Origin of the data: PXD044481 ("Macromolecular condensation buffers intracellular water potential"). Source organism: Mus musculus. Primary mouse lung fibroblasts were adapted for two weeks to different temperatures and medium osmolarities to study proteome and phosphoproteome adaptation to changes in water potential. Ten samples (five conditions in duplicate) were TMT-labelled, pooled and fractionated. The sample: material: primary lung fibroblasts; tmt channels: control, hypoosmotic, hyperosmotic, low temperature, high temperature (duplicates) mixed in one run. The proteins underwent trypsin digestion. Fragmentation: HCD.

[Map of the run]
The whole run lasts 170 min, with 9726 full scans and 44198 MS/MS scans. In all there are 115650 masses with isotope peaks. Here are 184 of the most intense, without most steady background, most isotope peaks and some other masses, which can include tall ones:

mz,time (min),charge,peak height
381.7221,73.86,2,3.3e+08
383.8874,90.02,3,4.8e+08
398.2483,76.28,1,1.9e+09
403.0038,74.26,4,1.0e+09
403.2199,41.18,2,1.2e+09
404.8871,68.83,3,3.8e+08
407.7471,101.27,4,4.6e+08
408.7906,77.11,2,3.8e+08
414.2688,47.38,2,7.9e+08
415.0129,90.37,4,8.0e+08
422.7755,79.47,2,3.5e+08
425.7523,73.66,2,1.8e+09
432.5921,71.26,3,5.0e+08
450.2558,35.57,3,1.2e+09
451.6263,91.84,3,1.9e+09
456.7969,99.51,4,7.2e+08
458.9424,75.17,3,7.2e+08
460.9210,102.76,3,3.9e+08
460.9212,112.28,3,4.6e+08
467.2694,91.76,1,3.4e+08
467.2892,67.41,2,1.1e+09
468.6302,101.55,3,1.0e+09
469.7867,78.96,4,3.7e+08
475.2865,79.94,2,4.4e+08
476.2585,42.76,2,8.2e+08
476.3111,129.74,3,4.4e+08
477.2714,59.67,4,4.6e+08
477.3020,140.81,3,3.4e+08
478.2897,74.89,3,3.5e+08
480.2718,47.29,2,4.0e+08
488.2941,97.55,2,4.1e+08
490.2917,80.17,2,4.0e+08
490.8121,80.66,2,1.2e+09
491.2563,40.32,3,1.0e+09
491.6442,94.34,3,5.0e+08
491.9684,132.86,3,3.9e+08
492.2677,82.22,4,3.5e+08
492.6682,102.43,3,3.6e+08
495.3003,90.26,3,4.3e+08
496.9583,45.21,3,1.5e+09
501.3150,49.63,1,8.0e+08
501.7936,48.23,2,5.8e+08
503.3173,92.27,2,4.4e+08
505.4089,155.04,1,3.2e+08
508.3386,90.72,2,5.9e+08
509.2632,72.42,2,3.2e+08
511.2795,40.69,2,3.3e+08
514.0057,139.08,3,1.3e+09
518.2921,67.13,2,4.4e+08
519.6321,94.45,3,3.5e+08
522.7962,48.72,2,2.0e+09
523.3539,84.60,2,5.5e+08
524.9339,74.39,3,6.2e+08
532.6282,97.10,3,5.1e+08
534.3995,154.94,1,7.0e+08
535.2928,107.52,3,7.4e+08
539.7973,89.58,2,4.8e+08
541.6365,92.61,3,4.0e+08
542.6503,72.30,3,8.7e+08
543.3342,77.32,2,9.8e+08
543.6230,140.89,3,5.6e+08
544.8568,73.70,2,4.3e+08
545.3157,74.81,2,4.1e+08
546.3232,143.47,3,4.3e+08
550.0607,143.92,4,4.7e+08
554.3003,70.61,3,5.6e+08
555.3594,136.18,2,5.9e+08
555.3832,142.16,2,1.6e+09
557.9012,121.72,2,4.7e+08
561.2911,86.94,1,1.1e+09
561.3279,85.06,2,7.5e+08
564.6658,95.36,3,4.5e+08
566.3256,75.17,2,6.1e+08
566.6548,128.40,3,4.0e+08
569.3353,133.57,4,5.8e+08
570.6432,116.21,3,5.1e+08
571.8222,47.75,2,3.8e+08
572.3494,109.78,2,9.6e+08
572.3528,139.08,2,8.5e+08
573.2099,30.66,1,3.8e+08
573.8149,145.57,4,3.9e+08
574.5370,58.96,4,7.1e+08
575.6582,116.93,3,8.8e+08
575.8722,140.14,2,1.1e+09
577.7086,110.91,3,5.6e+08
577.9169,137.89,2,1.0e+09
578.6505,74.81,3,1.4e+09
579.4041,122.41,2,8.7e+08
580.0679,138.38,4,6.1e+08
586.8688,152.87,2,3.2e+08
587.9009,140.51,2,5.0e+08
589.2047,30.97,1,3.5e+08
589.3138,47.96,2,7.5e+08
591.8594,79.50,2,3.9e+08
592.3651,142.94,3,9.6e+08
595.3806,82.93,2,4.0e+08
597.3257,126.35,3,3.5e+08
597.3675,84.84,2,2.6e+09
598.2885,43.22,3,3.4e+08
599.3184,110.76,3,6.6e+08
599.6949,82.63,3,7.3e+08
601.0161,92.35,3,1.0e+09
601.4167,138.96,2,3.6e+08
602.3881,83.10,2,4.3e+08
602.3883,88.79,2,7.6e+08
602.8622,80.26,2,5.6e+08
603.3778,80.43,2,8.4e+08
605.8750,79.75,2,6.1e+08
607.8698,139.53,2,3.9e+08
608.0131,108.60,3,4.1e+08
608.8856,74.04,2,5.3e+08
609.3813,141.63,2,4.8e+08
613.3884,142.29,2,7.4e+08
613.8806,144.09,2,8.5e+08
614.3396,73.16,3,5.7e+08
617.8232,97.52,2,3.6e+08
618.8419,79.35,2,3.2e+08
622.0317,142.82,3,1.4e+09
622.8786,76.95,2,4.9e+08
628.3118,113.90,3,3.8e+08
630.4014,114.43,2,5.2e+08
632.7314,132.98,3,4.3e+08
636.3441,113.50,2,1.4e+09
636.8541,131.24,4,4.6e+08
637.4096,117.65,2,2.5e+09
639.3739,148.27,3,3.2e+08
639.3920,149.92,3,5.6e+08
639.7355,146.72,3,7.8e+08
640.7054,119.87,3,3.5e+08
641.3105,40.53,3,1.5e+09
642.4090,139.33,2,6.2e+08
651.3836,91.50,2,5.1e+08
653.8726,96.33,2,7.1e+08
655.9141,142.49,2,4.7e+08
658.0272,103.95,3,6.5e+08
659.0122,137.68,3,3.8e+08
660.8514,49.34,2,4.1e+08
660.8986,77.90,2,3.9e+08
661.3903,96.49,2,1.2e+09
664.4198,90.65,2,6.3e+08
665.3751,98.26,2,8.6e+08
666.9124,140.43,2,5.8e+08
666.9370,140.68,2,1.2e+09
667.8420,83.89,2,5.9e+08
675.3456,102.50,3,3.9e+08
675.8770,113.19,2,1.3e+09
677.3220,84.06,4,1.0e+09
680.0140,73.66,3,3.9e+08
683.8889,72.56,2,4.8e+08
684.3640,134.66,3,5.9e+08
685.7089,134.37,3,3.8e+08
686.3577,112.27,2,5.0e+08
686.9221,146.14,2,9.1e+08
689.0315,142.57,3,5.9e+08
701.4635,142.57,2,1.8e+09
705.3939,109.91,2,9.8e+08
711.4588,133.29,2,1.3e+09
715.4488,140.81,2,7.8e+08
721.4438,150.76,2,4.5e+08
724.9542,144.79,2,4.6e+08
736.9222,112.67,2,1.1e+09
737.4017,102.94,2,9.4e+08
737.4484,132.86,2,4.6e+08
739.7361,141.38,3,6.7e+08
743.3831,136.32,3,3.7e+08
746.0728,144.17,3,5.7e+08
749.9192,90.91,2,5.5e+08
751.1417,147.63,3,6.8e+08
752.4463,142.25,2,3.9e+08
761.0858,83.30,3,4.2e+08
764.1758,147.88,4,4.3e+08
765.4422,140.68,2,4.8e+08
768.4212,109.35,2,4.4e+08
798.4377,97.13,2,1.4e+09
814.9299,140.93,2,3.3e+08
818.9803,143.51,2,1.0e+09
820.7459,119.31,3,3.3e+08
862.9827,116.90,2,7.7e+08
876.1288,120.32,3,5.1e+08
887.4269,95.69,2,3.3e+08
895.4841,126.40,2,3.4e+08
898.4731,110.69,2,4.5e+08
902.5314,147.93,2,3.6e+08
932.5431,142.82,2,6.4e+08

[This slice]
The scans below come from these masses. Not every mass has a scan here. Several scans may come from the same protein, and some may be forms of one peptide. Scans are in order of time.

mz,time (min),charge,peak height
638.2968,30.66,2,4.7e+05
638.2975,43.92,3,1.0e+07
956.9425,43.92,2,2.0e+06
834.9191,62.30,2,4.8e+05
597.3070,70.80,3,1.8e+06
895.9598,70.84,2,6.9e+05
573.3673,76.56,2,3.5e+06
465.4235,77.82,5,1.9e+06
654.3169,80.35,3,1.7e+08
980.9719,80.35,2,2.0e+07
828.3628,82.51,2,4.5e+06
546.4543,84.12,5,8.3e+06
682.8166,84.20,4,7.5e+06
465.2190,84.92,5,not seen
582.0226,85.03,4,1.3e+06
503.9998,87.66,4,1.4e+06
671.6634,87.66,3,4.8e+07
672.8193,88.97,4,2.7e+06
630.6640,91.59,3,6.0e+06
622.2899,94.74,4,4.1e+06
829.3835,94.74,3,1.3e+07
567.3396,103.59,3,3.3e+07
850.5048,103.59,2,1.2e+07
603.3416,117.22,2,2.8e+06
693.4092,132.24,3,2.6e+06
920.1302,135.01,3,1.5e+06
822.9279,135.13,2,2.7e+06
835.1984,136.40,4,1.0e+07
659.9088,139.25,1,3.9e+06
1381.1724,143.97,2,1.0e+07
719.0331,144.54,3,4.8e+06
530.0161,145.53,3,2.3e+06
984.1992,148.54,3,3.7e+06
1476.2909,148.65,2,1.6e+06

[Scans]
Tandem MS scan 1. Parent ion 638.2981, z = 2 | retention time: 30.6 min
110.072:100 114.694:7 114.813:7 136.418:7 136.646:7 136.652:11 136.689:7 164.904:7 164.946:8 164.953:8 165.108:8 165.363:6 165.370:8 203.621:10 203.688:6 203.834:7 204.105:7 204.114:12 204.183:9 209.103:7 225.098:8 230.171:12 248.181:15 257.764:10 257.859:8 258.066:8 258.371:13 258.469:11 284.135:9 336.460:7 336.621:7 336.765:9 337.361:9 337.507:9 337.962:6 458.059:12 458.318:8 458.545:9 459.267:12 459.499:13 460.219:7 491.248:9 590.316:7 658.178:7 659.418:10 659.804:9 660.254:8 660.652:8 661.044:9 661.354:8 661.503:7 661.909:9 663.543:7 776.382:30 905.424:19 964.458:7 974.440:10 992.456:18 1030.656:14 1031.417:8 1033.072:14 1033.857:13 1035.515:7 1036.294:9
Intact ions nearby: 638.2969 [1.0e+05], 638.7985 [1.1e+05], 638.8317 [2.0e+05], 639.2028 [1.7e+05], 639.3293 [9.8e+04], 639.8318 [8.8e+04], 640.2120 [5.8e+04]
Best match: (tmt)-TC(cam)VADESHAG - 90%
Annotation:
ion	m/z
imm H	110.072
b5	776.382
b6	905.424
b7	992.456
whole tag	230.171
b7-H2O	974.440
b2	491.248
y3	284.135
b4	661.354
a7	964.458
b3	590.316

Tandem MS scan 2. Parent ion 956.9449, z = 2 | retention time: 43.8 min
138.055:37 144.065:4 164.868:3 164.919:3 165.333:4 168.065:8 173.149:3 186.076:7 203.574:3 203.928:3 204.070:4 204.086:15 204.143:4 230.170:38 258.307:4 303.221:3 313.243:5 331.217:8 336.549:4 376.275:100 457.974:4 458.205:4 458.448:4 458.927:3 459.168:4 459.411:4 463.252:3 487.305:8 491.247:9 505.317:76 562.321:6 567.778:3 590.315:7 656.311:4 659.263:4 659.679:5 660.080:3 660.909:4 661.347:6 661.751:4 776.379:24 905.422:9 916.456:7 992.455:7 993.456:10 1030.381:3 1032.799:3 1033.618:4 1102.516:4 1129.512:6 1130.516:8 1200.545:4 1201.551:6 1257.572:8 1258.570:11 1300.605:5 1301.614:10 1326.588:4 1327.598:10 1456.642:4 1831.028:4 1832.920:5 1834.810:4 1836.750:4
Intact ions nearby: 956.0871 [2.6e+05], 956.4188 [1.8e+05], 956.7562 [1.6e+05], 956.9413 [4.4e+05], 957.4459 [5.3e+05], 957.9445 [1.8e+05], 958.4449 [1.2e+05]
Compared with scan 1, the neutral mass is about 637.29 Da heavier. Recurring here: that scan's b2, b3, b4, b5, b6 and b7.
Best match: (tmt)-TC(cam)VADESHAGC(triox)EK(tmt) - 90%
Annotation:
ion	m/z
y1	376.275
y2	505.317
whole tag	230.170
b5	776.379
b10 iso1	1258.570
b2	491.247
b6	905.422
b8 iso1	1130.516
b1	331.217
y2-H2O	487.305
b10	1257.572
b3	590.315
b7	992.455
b8	1129.512
a3	562.321
b4	661.347
b9	1200.545
y3	656.311
a2	463.252
a1	303.221

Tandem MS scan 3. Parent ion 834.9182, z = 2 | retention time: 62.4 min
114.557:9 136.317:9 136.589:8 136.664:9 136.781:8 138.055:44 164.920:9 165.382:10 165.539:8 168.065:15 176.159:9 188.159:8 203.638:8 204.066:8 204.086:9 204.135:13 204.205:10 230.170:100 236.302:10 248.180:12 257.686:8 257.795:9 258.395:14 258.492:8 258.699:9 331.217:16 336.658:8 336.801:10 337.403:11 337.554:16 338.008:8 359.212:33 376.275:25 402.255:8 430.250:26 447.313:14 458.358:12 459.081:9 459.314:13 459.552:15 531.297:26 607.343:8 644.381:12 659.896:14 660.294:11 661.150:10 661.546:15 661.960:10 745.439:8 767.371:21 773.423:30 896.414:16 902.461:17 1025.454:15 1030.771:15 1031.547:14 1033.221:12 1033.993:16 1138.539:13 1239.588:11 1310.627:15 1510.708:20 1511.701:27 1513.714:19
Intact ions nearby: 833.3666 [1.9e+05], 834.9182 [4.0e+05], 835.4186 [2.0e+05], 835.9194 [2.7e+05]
Best match: (tmt)-EATLEEC(cam)C(cam)AK(tmt) - 99%
Annotation:
ion	m/z
whole tag	230.170
b1	359.212
b5	773.423
b3	531.297
b2	430.250
y1	376.275
y4	767.371
b6	902.461
y5	896.414
a1	331.217
y6	1025.454
y9	1310.627
y2	447.313
y7	1138.539
b4	644.381
y8	1239.588
a2	402.255
y3	607.343

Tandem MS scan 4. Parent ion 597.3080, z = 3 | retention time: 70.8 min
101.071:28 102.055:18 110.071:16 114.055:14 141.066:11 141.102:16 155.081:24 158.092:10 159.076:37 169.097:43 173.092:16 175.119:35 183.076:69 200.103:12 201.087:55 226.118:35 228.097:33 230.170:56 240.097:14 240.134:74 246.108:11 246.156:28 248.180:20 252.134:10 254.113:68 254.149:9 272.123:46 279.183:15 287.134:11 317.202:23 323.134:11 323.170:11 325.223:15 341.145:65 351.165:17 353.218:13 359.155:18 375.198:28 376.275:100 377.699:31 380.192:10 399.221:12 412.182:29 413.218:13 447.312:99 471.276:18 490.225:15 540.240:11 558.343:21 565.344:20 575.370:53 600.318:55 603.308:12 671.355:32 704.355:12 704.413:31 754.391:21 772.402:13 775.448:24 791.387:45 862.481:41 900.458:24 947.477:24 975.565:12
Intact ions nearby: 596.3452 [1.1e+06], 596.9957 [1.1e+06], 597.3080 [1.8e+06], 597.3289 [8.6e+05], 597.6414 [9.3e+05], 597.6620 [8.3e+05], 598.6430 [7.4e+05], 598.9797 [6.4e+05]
Best match: (tmt)-SPGEATAGVSTLDEAR - 99%
Annotation:
ion	m/z
whole tag	230.170
b4	600.318
y7	791.387
y1	175.119
b5	671.355
y2	246.156
y3	375.198
y9	947.477
b8	900.458
b1	317.202
b6-H2O	754.391
GEAT internal	359.155
imm E	102.055
b3	471.276
y4	490.225
b6	772.402
y6	704.355
y5	603.308
y1-NH3	158.092

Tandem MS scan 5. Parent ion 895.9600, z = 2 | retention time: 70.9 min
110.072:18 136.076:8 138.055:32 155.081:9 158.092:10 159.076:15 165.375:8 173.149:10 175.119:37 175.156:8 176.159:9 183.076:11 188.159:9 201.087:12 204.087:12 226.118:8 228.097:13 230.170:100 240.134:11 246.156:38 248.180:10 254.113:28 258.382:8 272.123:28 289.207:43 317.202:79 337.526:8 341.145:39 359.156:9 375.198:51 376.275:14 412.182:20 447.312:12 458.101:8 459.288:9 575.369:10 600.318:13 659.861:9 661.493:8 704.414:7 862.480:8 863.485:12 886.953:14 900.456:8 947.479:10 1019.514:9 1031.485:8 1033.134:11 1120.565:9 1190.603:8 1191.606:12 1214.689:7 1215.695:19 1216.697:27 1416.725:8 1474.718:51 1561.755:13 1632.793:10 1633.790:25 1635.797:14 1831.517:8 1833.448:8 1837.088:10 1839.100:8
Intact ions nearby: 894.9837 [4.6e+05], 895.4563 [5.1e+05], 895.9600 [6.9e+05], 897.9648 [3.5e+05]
Best match: (tmt)-SPGEATAGVSTLDEAR as its M+1 isotope - 90%
Annotation:
ion	m/z
whole tag	230.170
b1	317.202
y3	375.198
a1	289.207
y2	246.156
y1	175.119
p-NH3²⁺	886.953
b4	600.318
y12 iso1	1191.606
y1-NH3	158.092
y9	947.479
GEAT internal	359.156
y12	1190.603
b8	900.456

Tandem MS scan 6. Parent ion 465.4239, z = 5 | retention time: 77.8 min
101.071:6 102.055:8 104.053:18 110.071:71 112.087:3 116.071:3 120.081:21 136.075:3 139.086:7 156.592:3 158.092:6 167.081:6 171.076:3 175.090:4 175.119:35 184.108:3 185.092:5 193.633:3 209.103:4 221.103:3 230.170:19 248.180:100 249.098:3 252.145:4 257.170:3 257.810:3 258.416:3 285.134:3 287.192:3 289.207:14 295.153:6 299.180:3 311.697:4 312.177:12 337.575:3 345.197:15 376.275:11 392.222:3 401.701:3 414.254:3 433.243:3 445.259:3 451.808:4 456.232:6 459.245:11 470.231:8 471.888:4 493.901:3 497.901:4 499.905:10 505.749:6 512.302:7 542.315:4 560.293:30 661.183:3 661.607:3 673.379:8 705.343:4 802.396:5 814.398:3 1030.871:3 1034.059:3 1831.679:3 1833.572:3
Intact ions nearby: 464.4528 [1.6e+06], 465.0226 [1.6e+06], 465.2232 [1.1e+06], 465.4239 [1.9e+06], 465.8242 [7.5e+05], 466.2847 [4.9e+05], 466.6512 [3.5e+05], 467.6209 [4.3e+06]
Best match: (tmt)-PSQMEHAMETM(ox)MLTFHR as its M+1 isotope - 40% / (tmt)-PSQMEHAM(ox)ETMMLTFHR as its M+1 isotope - 30% / (tmt)-PSQMEHAMETMM(ox)LTFHR as its M+1 isotope - 20%
Annotation (top candidate):
ion	m/z
imm H	110.071
y1	175.119
y4	560.293
imm F	120.081
whole tag	230.170
imm M	104.053
y2	312.177
y3	459.245
imm E	102.055
b6²⁺	470.231
y5	673.379
imm Q	101.071
b7²⁺	505.749
y1-NH3	158.092
y2-NH3	295.153
b5	802.396
HA internal	209.103
b3	542.315
FH internal	285.134
b2	414.254
imm R-NH3	112.087
y2²⁺	156.592

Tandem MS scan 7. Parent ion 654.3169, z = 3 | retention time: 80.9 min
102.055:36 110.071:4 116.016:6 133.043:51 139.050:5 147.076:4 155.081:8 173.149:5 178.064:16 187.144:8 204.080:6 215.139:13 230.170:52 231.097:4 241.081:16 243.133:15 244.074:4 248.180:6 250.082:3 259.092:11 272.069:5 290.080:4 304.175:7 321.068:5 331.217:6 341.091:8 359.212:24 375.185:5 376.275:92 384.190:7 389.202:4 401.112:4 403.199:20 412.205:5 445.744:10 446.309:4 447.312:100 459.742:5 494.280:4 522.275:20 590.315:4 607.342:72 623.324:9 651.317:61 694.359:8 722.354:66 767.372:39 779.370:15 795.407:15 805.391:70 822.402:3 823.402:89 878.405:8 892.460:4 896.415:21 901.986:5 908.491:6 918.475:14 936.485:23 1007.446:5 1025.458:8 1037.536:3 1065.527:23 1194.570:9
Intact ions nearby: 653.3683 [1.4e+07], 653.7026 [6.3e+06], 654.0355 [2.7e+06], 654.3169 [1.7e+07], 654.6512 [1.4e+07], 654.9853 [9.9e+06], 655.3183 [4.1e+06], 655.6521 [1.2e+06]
Against scan 3, the neutral mass is about 292.11 Da heavier. Shared peaks include scan 3's b1, y1, y2, y3, y4, y5 and y6. Moved by the same mass: scan 3's b2 to 722.354 (b4 here), b3 to 823.402 (b5 here), b4 to 936.485 (b6 here), b5 to 1065.527 (b7 here), b6 to 1194.570 (b8 here).
Best match: (tmt)-EYEATLEEC(cam)C(cam)AK(tmt) - 99%
Annotation:
ion	m/z
y2	447.312
y1	376.275
b5	823.402
y3	607.342
b5-H2O	805.391
b4	722.354
b3	651.317
whole tag	230.170
imm C(cam)	133.043
y4	767.372
imm E	102.055
b1	359.212
b6	936.485
b7	1065.527
y5	896.415
b2	522.275
EE-H2O internal	241.081
LE internal	243.133
a5	795.407
b6-H2O	918.475
TL internal	215.139
EE internal	259.092
b8	1194.570
a3	623.324
y5-H2O	878.405
TL-CO internal	187.144
y6	1025.458
a4	694.359
y4²⁺	384.190
y3²⁺	304.175
a6	908.491
a1	331.217
y6-H2O	1007.446
C(cam)C(cam) internal	321.068
EC(cam)-H2O internal	272.069
EE-CO internal	231.097
EC(cam) internal	290.080
a2	494.280
y3-NH3	590.315
a7	1037.536

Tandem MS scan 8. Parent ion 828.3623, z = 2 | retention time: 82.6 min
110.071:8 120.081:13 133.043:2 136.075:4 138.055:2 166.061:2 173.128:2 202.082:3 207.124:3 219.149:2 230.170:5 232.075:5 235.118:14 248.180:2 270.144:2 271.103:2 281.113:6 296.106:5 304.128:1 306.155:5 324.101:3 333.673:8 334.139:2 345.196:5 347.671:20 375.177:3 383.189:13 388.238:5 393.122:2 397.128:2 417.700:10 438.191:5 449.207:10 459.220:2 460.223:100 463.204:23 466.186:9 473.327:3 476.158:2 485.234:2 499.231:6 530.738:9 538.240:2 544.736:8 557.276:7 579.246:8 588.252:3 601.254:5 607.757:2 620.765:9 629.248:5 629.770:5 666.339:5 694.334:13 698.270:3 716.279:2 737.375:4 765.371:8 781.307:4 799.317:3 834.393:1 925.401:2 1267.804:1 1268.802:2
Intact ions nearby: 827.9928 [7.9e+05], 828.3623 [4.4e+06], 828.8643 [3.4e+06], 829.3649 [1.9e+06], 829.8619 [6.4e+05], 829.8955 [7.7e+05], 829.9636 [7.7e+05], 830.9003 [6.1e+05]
Best match: (tmt)-DDPHAC(cam)YSTVFD - 99%
Annotation:
ion	m/z
b2	460.223
b6²⁺	463.204
PH internal	235.118
b4	694.334
imm F	120.081
PHAC(cam) internal	466.186
b7²⁺	544.736
b5	765.371
b8-H2O²⁺	579.246
imm H	110.071
b3	557.276
y2	281.113
b1	345.196
b9-H2O²⁺	629.770
PHA internal	306.155
whole tag	230.170
C(cam)Y-CO internal	296.106
PHAC(cam)Y internal	629.248
a4	666.339
AC(cam) internal	232.075
imm Y	136.075
a5	737.375
b8²⁺	588.252
C(cam)Y internal	324.101
PH-CO internal	207.124
imm C(cam)	133.043
b6	925.401
PHAC(cam)YS internal	716.279

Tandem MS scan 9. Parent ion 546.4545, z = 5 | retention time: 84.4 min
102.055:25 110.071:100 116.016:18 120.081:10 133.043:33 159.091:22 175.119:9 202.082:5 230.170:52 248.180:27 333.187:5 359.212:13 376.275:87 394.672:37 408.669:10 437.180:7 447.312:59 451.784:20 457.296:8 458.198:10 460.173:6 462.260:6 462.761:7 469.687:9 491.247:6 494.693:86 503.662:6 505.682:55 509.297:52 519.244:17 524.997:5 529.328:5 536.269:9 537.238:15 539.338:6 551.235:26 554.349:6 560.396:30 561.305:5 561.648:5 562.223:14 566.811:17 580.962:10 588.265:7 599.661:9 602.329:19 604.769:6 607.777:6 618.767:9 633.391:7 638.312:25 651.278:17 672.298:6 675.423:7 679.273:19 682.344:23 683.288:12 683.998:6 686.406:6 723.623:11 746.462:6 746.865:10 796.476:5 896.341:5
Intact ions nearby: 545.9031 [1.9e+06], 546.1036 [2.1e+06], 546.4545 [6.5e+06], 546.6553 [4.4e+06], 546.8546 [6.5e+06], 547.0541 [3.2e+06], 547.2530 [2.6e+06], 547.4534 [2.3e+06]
Best match: (tmt)-EC(cam)C(cam)HGDLLEC(cam)ADDRADLAK(tmt) with a sodium ion in place of a proton (+21.982 Da) (unlocalised) - 90%
Annotation:
ion	m/z
imm H	110.071
y1	376.275
y2	447.312
b6²⁺	505.682
y7²⁺	509.297
whole tag	230.170
imm C(cam)	133.043
y3	560.396
y15³⁺	638.312
imm E	102.055
y10²⁺	682.344
y6²⁺	451.784
b3	679.273
y9²⁺	602.329
a3	651.278
b2	519.244
y8²⁺	566.811
b7²⁺	562.223
b1	359.212
b9²⁺	683.288
b16³⁺	723.623
b4²⁺	408.669
ADDR internal	458.198
y11²⁺	746.865
b8²⁺	618.767
b5²⁺	437.180
y4	675.423
y16³⁺	683.998
a2	491.247
y5	746.462

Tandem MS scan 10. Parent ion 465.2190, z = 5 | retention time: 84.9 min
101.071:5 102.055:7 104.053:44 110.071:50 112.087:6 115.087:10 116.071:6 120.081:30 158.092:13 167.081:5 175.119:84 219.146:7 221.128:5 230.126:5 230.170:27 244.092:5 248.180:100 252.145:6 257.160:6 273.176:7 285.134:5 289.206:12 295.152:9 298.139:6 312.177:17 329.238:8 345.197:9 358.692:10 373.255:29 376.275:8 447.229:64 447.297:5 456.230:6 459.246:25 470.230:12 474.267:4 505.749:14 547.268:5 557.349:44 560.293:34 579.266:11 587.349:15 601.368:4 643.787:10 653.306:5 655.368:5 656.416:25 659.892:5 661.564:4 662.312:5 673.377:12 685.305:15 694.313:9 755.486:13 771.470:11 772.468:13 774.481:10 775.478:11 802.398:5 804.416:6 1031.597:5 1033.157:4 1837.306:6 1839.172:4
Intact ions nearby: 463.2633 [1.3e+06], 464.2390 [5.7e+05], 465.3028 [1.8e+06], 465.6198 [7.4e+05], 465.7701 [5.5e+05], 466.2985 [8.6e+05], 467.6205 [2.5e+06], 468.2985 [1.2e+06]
Best match: (tmt)-PSQMEHAM(ox)ETMMLTFHR - 99%
Annotation:
ion	m/z
y1	175.119
imm H	110.071
imm M	104.053
y4	560.293
imm F	120.081
whole tag	230.170
y3	459.246
y2	312.177
b10-H2O²⁺	685.305
b7²⁺	505.749
y1-NH3	158.092
b6²⁺	470.230
y5	673.377
b8²⁺	579.266
b9²⁺	643.787
y2-NH3	295.152
b10²⁺	694.313
imm E	102.055
y6	804.416
imm R-NH3	112.087
imm Q	101.071
y5-H2O	655.368
b5	802.398
y3²⁺	230.126
FH internal	285.134

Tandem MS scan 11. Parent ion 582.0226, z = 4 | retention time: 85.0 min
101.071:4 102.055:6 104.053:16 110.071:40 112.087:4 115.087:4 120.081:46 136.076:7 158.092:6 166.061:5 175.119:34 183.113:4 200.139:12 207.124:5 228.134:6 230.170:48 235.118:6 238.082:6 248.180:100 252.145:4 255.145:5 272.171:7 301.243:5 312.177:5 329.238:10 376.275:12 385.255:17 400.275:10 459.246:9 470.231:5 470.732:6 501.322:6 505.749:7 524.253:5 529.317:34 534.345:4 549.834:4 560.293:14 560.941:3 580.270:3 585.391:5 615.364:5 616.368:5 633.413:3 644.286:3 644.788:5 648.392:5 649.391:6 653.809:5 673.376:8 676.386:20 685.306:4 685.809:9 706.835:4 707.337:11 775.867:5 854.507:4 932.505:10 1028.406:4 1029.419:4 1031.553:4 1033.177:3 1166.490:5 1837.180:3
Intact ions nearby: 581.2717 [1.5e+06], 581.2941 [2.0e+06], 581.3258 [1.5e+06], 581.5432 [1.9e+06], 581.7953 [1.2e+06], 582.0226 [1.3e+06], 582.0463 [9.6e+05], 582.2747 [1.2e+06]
Best match: (tmt)-PSQMEHAMETM(ox)MLTFHR as its M+3 isotope - 35% / (tmt)-PSQMEHAM(ox)ETMMLTFHR as its M+3 isotope - 30% / (tmt)-PSQMEHAMETMM(ox)LTFHR as its M+3 isotope - 15% / anything else - 20%
Annotation (top candidate):
ion	m/z
whole tag	230.170
imm F	120.081
imm H	110.071
y1	175.119
imm M	104.053
y4	560.293
y3	459.246
y5	673.376
b7²⁺	505.749
b6²⁺ iso1	470.732
y1-NH3	158.092
imm E	102.055
b6²⁺	470.231
y2	312.177
imm R-NH3	112.087
imm Q	101.071

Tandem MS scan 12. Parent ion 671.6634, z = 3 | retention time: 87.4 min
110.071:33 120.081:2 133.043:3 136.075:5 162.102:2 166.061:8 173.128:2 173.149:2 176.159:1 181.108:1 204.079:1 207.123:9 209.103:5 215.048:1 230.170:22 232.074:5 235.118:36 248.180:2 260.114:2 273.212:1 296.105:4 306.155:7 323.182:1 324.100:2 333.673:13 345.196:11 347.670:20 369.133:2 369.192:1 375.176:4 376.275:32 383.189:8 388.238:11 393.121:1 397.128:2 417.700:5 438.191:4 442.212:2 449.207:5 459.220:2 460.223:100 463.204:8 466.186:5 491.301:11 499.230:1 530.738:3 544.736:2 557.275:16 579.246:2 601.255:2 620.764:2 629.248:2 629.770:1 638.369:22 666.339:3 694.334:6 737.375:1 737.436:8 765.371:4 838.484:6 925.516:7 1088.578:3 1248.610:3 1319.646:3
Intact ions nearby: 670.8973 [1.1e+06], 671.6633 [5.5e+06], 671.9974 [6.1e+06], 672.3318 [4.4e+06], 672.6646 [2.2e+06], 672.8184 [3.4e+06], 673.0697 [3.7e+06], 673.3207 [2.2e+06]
Against scan 8, this peptide measures about 357.26 Da heavier. Shared peaks include that scan's b1, b2, b3, b4, b5, b6²⁺ and b7²⁺. Moved by the same mass: that scan's y2 to 638.369 (y3 here).
Best match: (tmt)-DDPHAC(cam)YSTVFDK(tmt) - 99%
Annotation:
ion	m/z
b2	460.223
PH internal	235.118
imm H	110.071
y1	376.275
y3	638.369
whole tag	230.170
b4²⁺	347.670
b3	557.275
y2	491.301
b1	345.196
PH-CO internal	207.123
b6²⁺	463.204
b5²⁺	383.189
y4	737.436
y6	925.516
PHA internal	306.155
b4	694.334
y5	838.484
imm Y	136.075
HA internal	209.103
PHAC(cam) internal	466.186
AC(cam) internal	232.074
C(cam)Y-CO internal	296.105
b5	765.371
y7	1088.578
a4	666.339
imm C(cam)	133.043
y8	1248.610
y9	1319.646
imm F	120.081
b8-H2O²⁺	579.246
C(cam)Y internal	324.100
b7²⁺	544.736
b2-H2O	442.212
HAC(cam) internal	369.133
PHAC(cam)Y internal	629.248
HA-CO internal	181.108
a5	737.375
AC(cam)-CO internal	204.079
b9-H2O²⁺	629.770

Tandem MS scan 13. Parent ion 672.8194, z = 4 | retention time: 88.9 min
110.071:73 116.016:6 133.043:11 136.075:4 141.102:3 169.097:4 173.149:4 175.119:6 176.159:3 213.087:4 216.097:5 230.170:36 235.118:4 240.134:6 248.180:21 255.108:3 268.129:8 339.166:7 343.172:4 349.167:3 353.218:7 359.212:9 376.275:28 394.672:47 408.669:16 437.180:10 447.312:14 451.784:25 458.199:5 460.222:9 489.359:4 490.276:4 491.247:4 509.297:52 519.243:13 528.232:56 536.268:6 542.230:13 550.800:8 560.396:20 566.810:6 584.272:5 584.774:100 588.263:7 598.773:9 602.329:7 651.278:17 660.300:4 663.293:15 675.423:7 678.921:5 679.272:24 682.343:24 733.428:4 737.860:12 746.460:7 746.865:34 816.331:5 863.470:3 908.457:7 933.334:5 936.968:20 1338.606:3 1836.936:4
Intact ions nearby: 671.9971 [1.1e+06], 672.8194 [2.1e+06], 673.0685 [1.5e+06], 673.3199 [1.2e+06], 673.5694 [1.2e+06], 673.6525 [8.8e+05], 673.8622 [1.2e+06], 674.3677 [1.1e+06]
Relative to scan 9, this peptide measures about 39.99 Da lighter. The peaks in common include scan 9's y4, y5, y6²⁺, y7²⁺, y8²⁺, y9²⁺, y10²⁺ and y11²⁺. Moved by the same mass, divided by the ion's charge: that scan's b7²⁺ to 542.230, b8²⁺ to 598.773, b9²⁺ to 663.293.
Best match: (tmt)-EC(cam)C(cam)HGD(-h2o)LLEC(cam)ADDRADLAK(tmt) - 85% / anything else - 15%
Annotation:
ion	m/z
imm H	110.071
y7²⁺	509.297
whole tag	230.170
y11²⁺	746.865
y1	376.275
y6²⁺	451.784
b3	679.272
y10²⁺	682.343
y15²⁺	936.968
y3	560.396
a3	651.278
b4²⁺	408.669
b9²⁺	663.293
y2	447.312
b2	519.243
b7²⁺	542.230
y11-H2O²⁺	737.860
imm C(cam)	133.043
b5²⁺	437.180
b8²⁺	598.773
b1	359.212
GD(-h2o)L internal	268.129
y9²⁺	602.329
y5	746.460
y4	675.423
y14²⁺	908.457
y8²⁺	566.810
ADDR internal	458.199
b4	816.331
DRA internal	343.172
a2	491.247

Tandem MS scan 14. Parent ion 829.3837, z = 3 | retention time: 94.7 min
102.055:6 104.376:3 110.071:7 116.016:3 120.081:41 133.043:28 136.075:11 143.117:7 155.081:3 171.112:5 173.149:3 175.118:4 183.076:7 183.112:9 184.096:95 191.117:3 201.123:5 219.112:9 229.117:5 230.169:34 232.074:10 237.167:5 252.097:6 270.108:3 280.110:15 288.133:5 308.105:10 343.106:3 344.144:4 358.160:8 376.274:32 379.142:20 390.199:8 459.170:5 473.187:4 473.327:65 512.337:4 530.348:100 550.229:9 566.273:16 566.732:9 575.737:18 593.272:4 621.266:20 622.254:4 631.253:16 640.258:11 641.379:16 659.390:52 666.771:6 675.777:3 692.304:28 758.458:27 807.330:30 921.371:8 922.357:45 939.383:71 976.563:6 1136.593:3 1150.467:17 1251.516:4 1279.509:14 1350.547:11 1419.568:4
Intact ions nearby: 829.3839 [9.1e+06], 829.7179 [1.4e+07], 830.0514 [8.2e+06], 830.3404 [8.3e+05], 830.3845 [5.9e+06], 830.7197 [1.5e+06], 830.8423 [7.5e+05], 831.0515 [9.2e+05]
Best match: (tmt)-C(cam)C(cam)AADDK(succ)EAC(cam)FAVEGPK(tmt) - 90%
Annotation:
ion	m/z
y3	530.348
y2	473.327
y4	659.390
b6	922.357
imm F	120.081
whole tag	230.169
y1	376.274
b5	807.330
imm C(cam)	133.043
b4	692.304
y5	758.458
AC(cam)F internal	379.142
b3	621.266
b7²⁺	575.737
b7	1150.467
b8-H2O²⁺	631.253
y4-H2O	641.379
C(cam)F-CO internal	280.110
b8	1279.509
b9	1350.547
b8²⁺	640.258
C(cam)F internal	308.105
C(cam)A internal	232.074
b7-H2O²⁺	566.732
b2	550.229
FA internal	219.112
K(succ)E internal	358.160
b1	390.199
AV-CO internal	143.117
imm E	102.055
y7	976.563
b9-H2O²⁺	666.771
y2²⁺	237.167
VE-CO internal	201.123
VE internal	229.117
AV internal	171.112
DDK(succ) internal	459.170
a3	593.272
DK(succ)E internal	473.187
DK(succ) internal	344.144
a8	1251.516
y3-H2O	512.337
FA-CO internal	191.117
b9²⁺	675.777
y8	1136.593
GP internal	155.081

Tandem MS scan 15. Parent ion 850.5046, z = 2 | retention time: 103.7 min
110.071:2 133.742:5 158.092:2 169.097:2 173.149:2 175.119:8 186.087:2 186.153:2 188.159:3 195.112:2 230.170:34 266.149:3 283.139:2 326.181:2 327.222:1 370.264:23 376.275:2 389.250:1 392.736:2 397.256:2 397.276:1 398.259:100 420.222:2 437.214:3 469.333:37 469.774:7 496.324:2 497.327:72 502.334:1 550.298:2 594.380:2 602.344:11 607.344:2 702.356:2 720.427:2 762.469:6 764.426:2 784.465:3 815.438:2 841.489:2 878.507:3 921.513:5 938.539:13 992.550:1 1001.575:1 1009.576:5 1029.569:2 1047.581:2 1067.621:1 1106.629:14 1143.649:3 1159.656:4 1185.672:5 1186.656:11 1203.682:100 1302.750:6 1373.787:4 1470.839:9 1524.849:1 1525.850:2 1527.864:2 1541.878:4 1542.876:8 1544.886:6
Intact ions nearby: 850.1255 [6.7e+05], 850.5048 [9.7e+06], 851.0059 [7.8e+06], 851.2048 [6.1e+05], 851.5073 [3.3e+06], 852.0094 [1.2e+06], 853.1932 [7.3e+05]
Best match: (tmt)-PAVPPAPGPGQLTLR - 99%
Annotation:
ion	m/z
b2	398.259
y12	1203.682
b3	497.327
a3	469.333
whole tag	230.170
a2	370.264
y11	1106.629
y9	938.539
y12²⁺	602.344
y12-NH3	1186.656
y1	175.119
y9²⁺	469.774
y13	1302.750
b6	762.469
y9-NH3	921.513
y12-H2O	1185.672
y10	1009.576
y14	1373.787
PPA internal	266.149
PGPGQ internal	437.214
y7	784.465
PGPGQL internal	550.298
PP internal	195.112
PGQ internal	283.139
y1-NH3	158.092
PPAPG internal	420.222
y8	841.489
y7²⁺	392.736
b4	594.380
PA internal	169.097
GQ internal	186.087
b1	327.222
y3	389.250
y4	502.334
y10-NH3	992.550

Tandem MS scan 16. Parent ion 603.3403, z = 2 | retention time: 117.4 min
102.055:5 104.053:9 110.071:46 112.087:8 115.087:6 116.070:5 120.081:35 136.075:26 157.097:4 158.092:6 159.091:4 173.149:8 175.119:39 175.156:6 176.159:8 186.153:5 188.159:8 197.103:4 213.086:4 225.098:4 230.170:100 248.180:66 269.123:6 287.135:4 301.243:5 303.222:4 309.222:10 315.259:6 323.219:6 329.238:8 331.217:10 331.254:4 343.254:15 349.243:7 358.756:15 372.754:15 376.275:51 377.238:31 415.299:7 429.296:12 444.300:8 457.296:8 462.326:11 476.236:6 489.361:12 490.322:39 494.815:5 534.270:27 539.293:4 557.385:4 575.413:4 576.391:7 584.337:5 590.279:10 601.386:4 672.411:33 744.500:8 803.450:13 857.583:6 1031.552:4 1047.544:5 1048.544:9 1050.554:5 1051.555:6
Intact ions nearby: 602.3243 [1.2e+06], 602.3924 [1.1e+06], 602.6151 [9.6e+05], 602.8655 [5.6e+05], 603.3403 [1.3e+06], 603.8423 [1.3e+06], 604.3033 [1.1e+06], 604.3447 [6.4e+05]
Best match: (tmt)-TILDMVER - 99%
Annotation:
ion	m/z
whole tag	230.170
y1	175.119
b4	672.411
y4	534.270
b5	803.450
b1	331.217
imm M	104.053
b2	444.300
imm R-NH3	112.087
y1-NH3	158.092
imm E	102.055
y2-NH3	287.135
a1	303.222
b3	557.385

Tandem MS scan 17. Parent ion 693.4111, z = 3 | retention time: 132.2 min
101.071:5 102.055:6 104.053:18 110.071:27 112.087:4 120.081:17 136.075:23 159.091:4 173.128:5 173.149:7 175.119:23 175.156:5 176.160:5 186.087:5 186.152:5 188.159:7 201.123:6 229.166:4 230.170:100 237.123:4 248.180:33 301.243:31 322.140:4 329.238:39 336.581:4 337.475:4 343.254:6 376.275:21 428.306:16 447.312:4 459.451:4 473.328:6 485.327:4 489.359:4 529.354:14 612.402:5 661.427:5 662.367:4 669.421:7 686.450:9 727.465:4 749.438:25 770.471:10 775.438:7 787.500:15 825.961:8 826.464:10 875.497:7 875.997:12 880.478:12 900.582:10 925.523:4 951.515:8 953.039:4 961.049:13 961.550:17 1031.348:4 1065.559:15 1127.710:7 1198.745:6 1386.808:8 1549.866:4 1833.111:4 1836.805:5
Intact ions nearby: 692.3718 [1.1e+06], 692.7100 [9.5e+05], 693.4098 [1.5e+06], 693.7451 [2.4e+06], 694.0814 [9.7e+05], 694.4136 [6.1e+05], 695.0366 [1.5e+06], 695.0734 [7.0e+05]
Best match: (tmt)-VVTYGMANLLTGPK(tmt)R - 99%
Annotation:
ion	m/z
whole tag	230.170
b1	329.238
a1	301.243
b5	749.438
y1	175.119
imm Y	136.075
imm M	104.053
b2	428.306
b8	1065.559
y5	787.500
b3	529.354
y14²⁺ iso1	875.997
b6	880.478
y6	900.582
y5-NH3	770.471
y13²⁺ iso1	826.464
y4	686.450
b7	951.515
y13²⁺	825.961
y11	1386.808
y14²⁺	875.497
y4-NH3	669.421
y8	1127.710
y12²⁺	775.438
VT internal	201.123
y9	1198.745
AN internal	186.087
y3-NH3	612.402
VT-CO internal	173.128
TYG internal	322.140
imm R-NH3	112.087
y12	1549.866

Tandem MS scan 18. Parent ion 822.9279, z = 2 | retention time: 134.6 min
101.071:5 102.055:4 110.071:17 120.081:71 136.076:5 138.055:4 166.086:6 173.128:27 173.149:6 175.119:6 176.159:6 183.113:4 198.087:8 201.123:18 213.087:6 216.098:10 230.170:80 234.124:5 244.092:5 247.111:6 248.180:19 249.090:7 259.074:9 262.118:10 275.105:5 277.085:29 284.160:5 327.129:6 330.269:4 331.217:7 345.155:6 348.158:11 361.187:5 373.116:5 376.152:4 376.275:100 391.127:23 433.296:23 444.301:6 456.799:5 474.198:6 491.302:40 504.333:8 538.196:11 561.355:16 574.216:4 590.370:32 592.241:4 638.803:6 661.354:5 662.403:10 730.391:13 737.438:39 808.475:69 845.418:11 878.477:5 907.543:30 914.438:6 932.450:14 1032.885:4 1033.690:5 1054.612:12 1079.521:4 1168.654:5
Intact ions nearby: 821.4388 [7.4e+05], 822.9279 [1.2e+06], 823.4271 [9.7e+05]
Best match: TVM(ox)ENFVAFVDK(tmt) - 99%
Annotation:
ion	m/z
y1	376.275
whole tag	230.170
imm F	120.081
y5	808.475
y2	491.302
y4	737.438
y3	590.370
y6	907.543
M(ox)E internal	277.085
a2	173.128
M(ox)EN internal	391.127
b2	201.123
y7	1054.612
M(ox)ENF internal	538.196
b3	348.158
NF internal	262.118
EN-CO internal	216.098
M(ox)E-H2O internal	259.074
M(ox)E-CO internal	249.090
VM(ox) internal	247.111
M(ox)EN-H2O internal	373.116
NF-CO internal	234.124
b3-CH4SO	284.160
EN internal	244.092
NFV internal	361.187
y8	1168.654
b2-H2O	183.113
VM(ox)E internal	376.152
imm E	102.055
b5-NH3	574.216

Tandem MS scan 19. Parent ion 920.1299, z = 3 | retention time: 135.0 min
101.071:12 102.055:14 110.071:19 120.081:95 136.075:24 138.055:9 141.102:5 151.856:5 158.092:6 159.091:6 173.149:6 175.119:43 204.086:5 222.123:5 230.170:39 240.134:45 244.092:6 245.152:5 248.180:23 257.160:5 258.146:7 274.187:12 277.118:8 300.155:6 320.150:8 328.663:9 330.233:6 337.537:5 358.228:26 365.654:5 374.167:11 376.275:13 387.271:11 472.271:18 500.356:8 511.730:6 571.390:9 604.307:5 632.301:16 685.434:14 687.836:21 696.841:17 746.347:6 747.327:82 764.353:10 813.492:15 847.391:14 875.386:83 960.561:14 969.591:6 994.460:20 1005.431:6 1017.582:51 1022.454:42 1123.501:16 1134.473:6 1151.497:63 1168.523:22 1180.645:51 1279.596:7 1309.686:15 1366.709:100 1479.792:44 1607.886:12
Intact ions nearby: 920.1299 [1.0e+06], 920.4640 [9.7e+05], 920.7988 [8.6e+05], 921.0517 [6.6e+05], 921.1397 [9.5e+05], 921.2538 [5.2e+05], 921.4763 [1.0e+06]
Best match: QNC(cam)DQFEK(tmt)LGEYGFQNALIVR - 99%
Annotation:
ion	m/z
y12	1366.709
imm F	120.081
y10	1180.645
y9	1017.582
y13	1479.792
y1	175.119
whole tag	230.170
imm Y	136.075
b9-H2O²⁺	687.836
y8-NH3²⁺	472.271
b9²⁺	696.841
y7	813.492
y11	1309.686
y8	960.561
imm E	102.055
y6	685.434
y2	274.187
a1	101.071
y3	387.271
y5	571.390
y4	500.356
FE internal	277.118
b8	1279.596
LGE internal	300.155
y1-NH3	158.092
DQ internal	244.092
y2-NH3	257.160

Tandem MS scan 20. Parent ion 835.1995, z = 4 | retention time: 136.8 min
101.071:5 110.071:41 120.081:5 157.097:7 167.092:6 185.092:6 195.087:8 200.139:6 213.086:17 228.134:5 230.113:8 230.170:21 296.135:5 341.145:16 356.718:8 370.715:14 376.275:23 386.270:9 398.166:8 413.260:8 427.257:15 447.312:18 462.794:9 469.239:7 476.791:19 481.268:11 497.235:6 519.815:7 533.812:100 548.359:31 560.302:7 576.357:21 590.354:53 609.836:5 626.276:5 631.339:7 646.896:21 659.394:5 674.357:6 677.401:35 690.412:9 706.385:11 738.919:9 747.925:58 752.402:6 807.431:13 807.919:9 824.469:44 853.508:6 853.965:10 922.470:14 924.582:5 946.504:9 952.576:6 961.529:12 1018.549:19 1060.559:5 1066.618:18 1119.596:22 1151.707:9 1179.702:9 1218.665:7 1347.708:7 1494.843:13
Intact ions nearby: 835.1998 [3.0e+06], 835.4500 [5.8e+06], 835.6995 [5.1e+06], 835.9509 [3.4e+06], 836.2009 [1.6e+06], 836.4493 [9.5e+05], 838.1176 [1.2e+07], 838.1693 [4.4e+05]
Best match: (tmt)-RPQELVNLLSDPDQGVEVTGHFETAK(tmt) - 99%
Annotation:
ion	m/z
b7²⁺	533.812
b11²⁺	747.925
b8²⁺	590.354
y5	824.469
imm H	110.071
y4	677.401
y3	548.359
y1	376.275
y8	1119.596
whole tag	230.170
b9²⁺	646.896
y7	1018.549
b6²⁺	476.791
b7	1066.618
y2	447.312
DP internal	213.086
PDQ internal	341.145
b5²⁺	427.257
b4²⁺	370.715
y15²⁺	922.470
b11	1494.843
y6	961.529
y6²⁺	481.268
b13²⁺	853.965
b11-H2O²⁺	738.919
b10²⁺	690.412
b8	1179.702
b15²⁺	946.504
b1	386.270
y13-NH3²⁺	807.919
a8	1151.707
PDQG internal	398.166
GH internal	195.087
y10	1347.708
GV internal	157.097
y9	1218.665
y8²⁺	560.302
y10²⁺	674.357
b5	853.508
y12²⁺	752.402
GH-CO internal	167.092
DP-CO internal	185.092
b6	952.576
PDQGV internal	497.235
NL-CO internal	200.139
imm Q	101.071
y4-H2O	659.394
imm F	120.081
TGH internal	296.135
PDQGVE internal	626.276
a6	924.582
NL internal	228.134
b17²⁺	1060.559
y9²⁺	609.836

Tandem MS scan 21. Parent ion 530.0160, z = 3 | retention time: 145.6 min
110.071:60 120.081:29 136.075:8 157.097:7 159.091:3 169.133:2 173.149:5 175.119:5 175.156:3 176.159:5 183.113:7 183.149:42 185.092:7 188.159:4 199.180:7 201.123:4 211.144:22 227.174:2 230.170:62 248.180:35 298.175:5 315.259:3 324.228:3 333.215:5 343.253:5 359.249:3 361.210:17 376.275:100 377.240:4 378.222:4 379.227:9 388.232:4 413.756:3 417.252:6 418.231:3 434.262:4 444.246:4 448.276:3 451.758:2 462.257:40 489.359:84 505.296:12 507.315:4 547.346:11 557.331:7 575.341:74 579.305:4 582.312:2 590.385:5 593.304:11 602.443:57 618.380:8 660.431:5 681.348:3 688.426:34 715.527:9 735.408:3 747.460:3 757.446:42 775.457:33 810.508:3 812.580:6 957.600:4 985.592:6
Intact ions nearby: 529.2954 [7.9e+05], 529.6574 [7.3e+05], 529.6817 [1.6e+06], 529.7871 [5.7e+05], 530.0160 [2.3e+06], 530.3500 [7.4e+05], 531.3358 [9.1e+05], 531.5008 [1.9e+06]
Best match: (tmt)-MTLISPIILK(tmt) as its M+1 isotope - 99%
Annotation:
ion	m/z
y1	376.275
y2	489.359
b3	575.341
whole tag	230.170
y3	602.443
b5-H2O	757.446
PI-CO internal	183.149
b2	462.257
b4	688.426
b5	775.457
PI internal	211.144
b1	361.210
a3	547.346
y4	715.527
SP-CO internal	157.097
IS-H2O internal	183.113
LI-CO internal	199.180
b3-H2O	557.331
SP internal	185.092
y5	812.580
b7	985.592
ISP internal	298.175
a4	660.431
a1	333.215
b2-H2O	444.246
a2	434.262
a7	957.600
IS internal	201.123
a5	747.460
PII internal	324.228
y1-NH3	359.249
LI internal	227.174

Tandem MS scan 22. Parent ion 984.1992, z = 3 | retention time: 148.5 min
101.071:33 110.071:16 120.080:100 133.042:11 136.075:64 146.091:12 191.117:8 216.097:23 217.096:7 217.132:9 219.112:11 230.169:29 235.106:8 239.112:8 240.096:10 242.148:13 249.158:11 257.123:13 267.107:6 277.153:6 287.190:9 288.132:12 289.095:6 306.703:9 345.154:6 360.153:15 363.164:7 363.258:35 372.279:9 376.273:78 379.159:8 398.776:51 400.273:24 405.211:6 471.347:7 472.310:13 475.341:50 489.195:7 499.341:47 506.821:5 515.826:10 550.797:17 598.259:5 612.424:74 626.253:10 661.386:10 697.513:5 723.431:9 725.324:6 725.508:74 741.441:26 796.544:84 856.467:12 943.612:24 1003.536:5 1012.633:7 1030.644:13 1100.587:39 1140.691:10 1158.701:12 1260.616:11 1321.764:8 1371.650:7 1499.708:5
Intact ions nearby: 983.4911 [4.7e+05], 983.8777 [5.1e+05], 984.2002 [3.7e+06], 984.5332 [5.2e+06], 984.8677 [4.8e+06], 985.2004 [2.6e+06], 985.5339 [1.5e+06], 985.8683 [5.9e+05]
Best match: (tmt)-GLVLIAFSQYLQQC(cam)PFDEHVK(tmt) - 99%
Annotation:
ion	m/z
imm F	120.080
b6	796.544
y1	376.273
b5	725.508
b4	612.424
imm Y	136.075
y2	475.341
b3	499.341
y7	1100.587
imm Q	101.071
whole tag	230.169
y4	741.441
b2	400.273
b7	943.612
SQ internal	216.097
y7²⁺	550.797
imm H	110.071
PFD internal	360.153
b8	1030.644
LQ internal	242.148
QQ internal	257.123
b9	1158.701
y5	856.467
AF internal	219.112
imm C(cam)	133.042
y8	1260.616
YL-CO internal	249.158
b9-H2O	1140.691
PFDEH internal	626.253
y4-H2O	723.431
a2	372.279
b1	287.190
y3²⁺	306.703
FS internal	235.106
EH-CO internal	239.112
SQY internal	379.159
b10	1321.764
AF-CO internal	191.117
FSQ internal	363.164
PFDE internal	489.195
b8-H2O	1012.633
y9-NH3	1371.650
FS-H2O internal	217.096
a3	471.347
YL internal	277.153
QC(cam) internal	289.095
EH internal	267.107
PFDEHV internal	725.324
QYL internal	405.211
FSQ-H2O internal	345.154
y6	1003.536
a5	697.513
y10-NH3	1499.708

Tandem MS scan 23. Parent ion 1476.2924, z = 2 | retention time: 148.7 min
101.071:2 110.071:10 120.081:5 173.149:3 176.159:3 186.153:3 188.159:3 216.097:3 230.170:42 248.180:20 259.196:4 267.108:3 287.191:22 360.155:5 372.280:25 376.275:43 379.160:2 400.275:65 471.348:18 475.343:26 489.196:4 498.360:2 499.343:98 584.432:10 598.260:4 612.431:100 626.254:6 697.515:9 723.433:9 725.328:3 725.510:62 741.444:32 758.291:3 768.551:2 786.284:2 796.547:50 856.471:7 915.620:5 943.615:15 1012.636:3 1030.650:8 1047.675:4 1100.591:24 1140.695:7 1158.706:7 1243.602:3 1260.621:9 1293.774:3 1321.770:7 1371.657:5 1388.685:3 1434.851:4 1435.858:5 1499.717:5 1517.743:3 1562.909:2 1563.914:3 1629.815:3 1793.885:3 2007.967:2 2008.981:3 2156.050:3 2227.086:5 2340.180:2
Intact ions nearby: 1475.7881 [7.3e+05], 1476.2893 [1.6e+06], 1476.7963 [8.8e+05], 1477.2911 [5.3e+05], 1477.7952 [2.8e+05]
Best match: (tmt)-GLVLIAFSQYLQQC(cam)PFDEHVK(tmt) as its M+1 isotope - 45% / (tmt)-GLVLIAFSQYLQ(deam)QC(cam)PFDEHVK(tmt) - 40%
Annotation (top candidate):
ion	m/z
b4	612.431
b3	499.343
b2	400.275
b5	725.510
b6	796.547
y1	376.275
whole tag	230.170
y4	741.444
y2	475.343
a2	372.280
y7	1100.591
b1	287.191
a3	471.348
b7	943.615
imm H	110.071
a4	584.432
a5	697.515
y4-H2O	723.433
y8	1260.621
b8	1030.650
b10	1321.770
y5	856.471
b9	1158.706
b9-H2O	1140.695
PFDEH internal	626.254
imm F	120.081
PFD internal	360.155
y9-NH3	1371.657
y10-NH3	1499.717
a7	915.620
b11 iso1	1435.858
b11	1434.851
a1	259.196
PFDE internal	489.196
y14 iso1	2008.981
PFDEHV internal	725.328
b8-H2O	1012.636
y11	1629.815
y9	1388.685
b12 iso1	1563.914
y8-NH3	1243.602
EH internal	267.108
a10	1293.774
SQ internal	216.097
b12	1562.909
a6	768.551
imm Q	101.071
y14	2007.967
SQY internal	379.160

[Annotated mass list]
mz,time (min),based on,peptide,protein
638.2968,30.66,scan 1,(tmt)-TC(cam)VADESHAG,"ALB of Bos taurus, a contaminant"
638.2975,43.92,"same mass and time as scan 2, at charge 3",(tmt)-TC(cam)VADESHAGC(triox)EK(tmt),"ALB of Bos taurus, a contaminant"
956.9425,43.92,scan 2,(tmt)-TC(cam)VADESHAGC(triox)EK(tmt),"ALB of Bos taurus, a contaminant"
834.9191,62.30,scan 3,(tmt)-EATLEEC(cam)C(cam)AK(tmt),"ALB of Bos taurus, a contaminant"
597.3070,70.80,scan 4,(tmt)-SPGEATAGVSTLDEAR,Kdm4b
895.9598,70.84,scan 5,(tmt)-SPGEATAGVSTLDEAR as its M+1 isotope,Kdm4b
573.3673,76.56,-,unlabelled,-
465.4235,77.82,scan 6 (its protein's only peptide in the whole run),(tmt)-PSQMEHAMETM(ox)MLTFHR as its M+1 isotope (site uncertain),S100a10 (rests on one peptide)
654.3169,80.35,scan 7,(tmt)-EYEATLEEC(cam)C(cam)AK(tmt),"ALB of Bos taurus, a contaminant"
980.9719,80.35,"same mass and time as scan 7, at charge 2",(tmt)-EYEATLEEC(cam)C(cam)AK(tmt),"ALB of Bos taurus, a contaminant"
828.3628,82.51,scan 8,(tmt)-DDPHAC(cam)YSTVFD,"ALB of Bos taurus, a contaminant"
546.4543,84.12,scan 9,"(tmt)-EC(cam)C(cam)HGDLLEC(cam)ADDRADLAK(tmt), carrying a sodium ion in place of a proton (+21.982 Da) at an undetermined site","ALB of Bos taurus, a contaminant"
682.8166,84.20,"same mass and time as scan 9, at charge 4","(tmt)-EC(cam)C(cam)HGDLLEC(cam)ADDRADLAK(tmt), carrying a sodium ion in place of a proton (+21.982 Da) at an undetermined site","ALB of Bos taurus, a contaminant"
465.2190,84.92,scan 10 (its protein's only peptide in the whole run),(tmt)-PSQMEHAM(ox)ETMMLTFHR,S100a10 (rests on one peptide)
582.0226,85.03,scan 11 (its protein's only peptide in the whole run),(tmt)-PSQMEHAMETM(ox)MLTFHR as its M+3 isotope (site uncertain),S100a10 (rests on one peptide)
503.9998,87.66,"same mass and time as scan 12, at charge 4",(tmt)-DDPHAC(cam)YSTVFDK(tmt),"ALB of Bos taurus, a contaminant"
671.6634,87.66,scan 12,(tmt)-DDPHAC(cam)YSTVFDK(tmt),"ALB of Bos taurus, a contaminant"
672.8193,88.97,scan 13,(tmt)-EC(cam)C(cam)HGD(-h2o)LLEC(cam)ADDRADLAK(tmt),"ALB of Bos taurus, a contaminant"
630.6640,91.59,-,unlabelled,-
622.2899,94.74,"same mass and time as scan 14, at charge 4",(tmt)-C(cam)C(cam)AADDK(succ)EAC(cam)FAVEGPK(tmt),"ALB of Bos taurus, a contaminant"
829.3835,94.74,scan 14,(tmt)-C(cam)C(cam)AADDK(succ)EAC(cam)FAVEGPK(tmt),"ALB of Bos taurus, a contaminant"
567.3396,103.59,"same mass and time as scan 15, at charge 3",(tmt)-PAVPPAPGPGQLTLR,Vat1
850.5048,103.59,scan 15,(tmt)-PAVPPAPGPGQLTLR,Vat1
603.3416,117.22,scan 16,(tmt)-TILDMVER,Kdm4b
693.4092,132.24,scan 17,(tmt)-VVTYGMANLLTGPK(tmt)R,Vat1
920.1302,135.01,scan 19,QNC(cam)DQFEK(tmt)LGEYGFQNALIVR,"ALB of Bos taurus, a contaminant"
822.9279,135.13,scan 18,TVM(ox)ENFVAFVDK(tmt),"ALB of Bos taurus, a contaminant"
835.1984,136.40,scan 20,(tmt)-RPQELVNLLSDPDQGVEVTGHFETAK(tmt),"ITIH4 of Bos taurus, a contaminant"
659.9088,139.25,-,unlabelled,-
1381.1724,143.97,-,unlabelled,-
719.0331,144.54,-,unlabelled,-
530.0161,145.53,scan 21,(tmt)-MTLISPIILK(tmt) as its M+1 isotope,Kdm4b
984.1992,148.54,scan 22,(tmt)-GLVLIAFSQYLQQC(cam)PFDEHVK(tmt),"ALB of Bos taurus, a contaminant"
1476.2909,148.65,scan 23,(tmt)-GLVLIAFSQYLQQC(cam)PFDEHVK(tmt) as its M+1 isotope (uncertain),"ALB of Bos taurus, a contaminant"

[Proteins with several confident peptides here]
- Scans 1, 2, 3, 7, 8, 9, 12, 13, 14, 18, 19, 22 and 23: 11 peptides of Albumin (ALB, P02769, Bos taurus), a common contaminant. These scans cover residues 45-65, 76-88, 267-285, 375-399, 413-433 and 569-597 of its 607 residues.
- Scans 4, 5, 16 and 21: 3 peptides of Lysine-specific demethylase 4B (Kdm4b, Q91VY5). These scans cover residues 156-163, 243-252 and 418-433 of its 1086 residues.
- Scans 15 and 17: 2 peptides of Synaptic vesicle membrane protein VAT-1 homolog (Vat1, Q62465). These scans cover residues 81-95 and 295-309 of its 406 residues.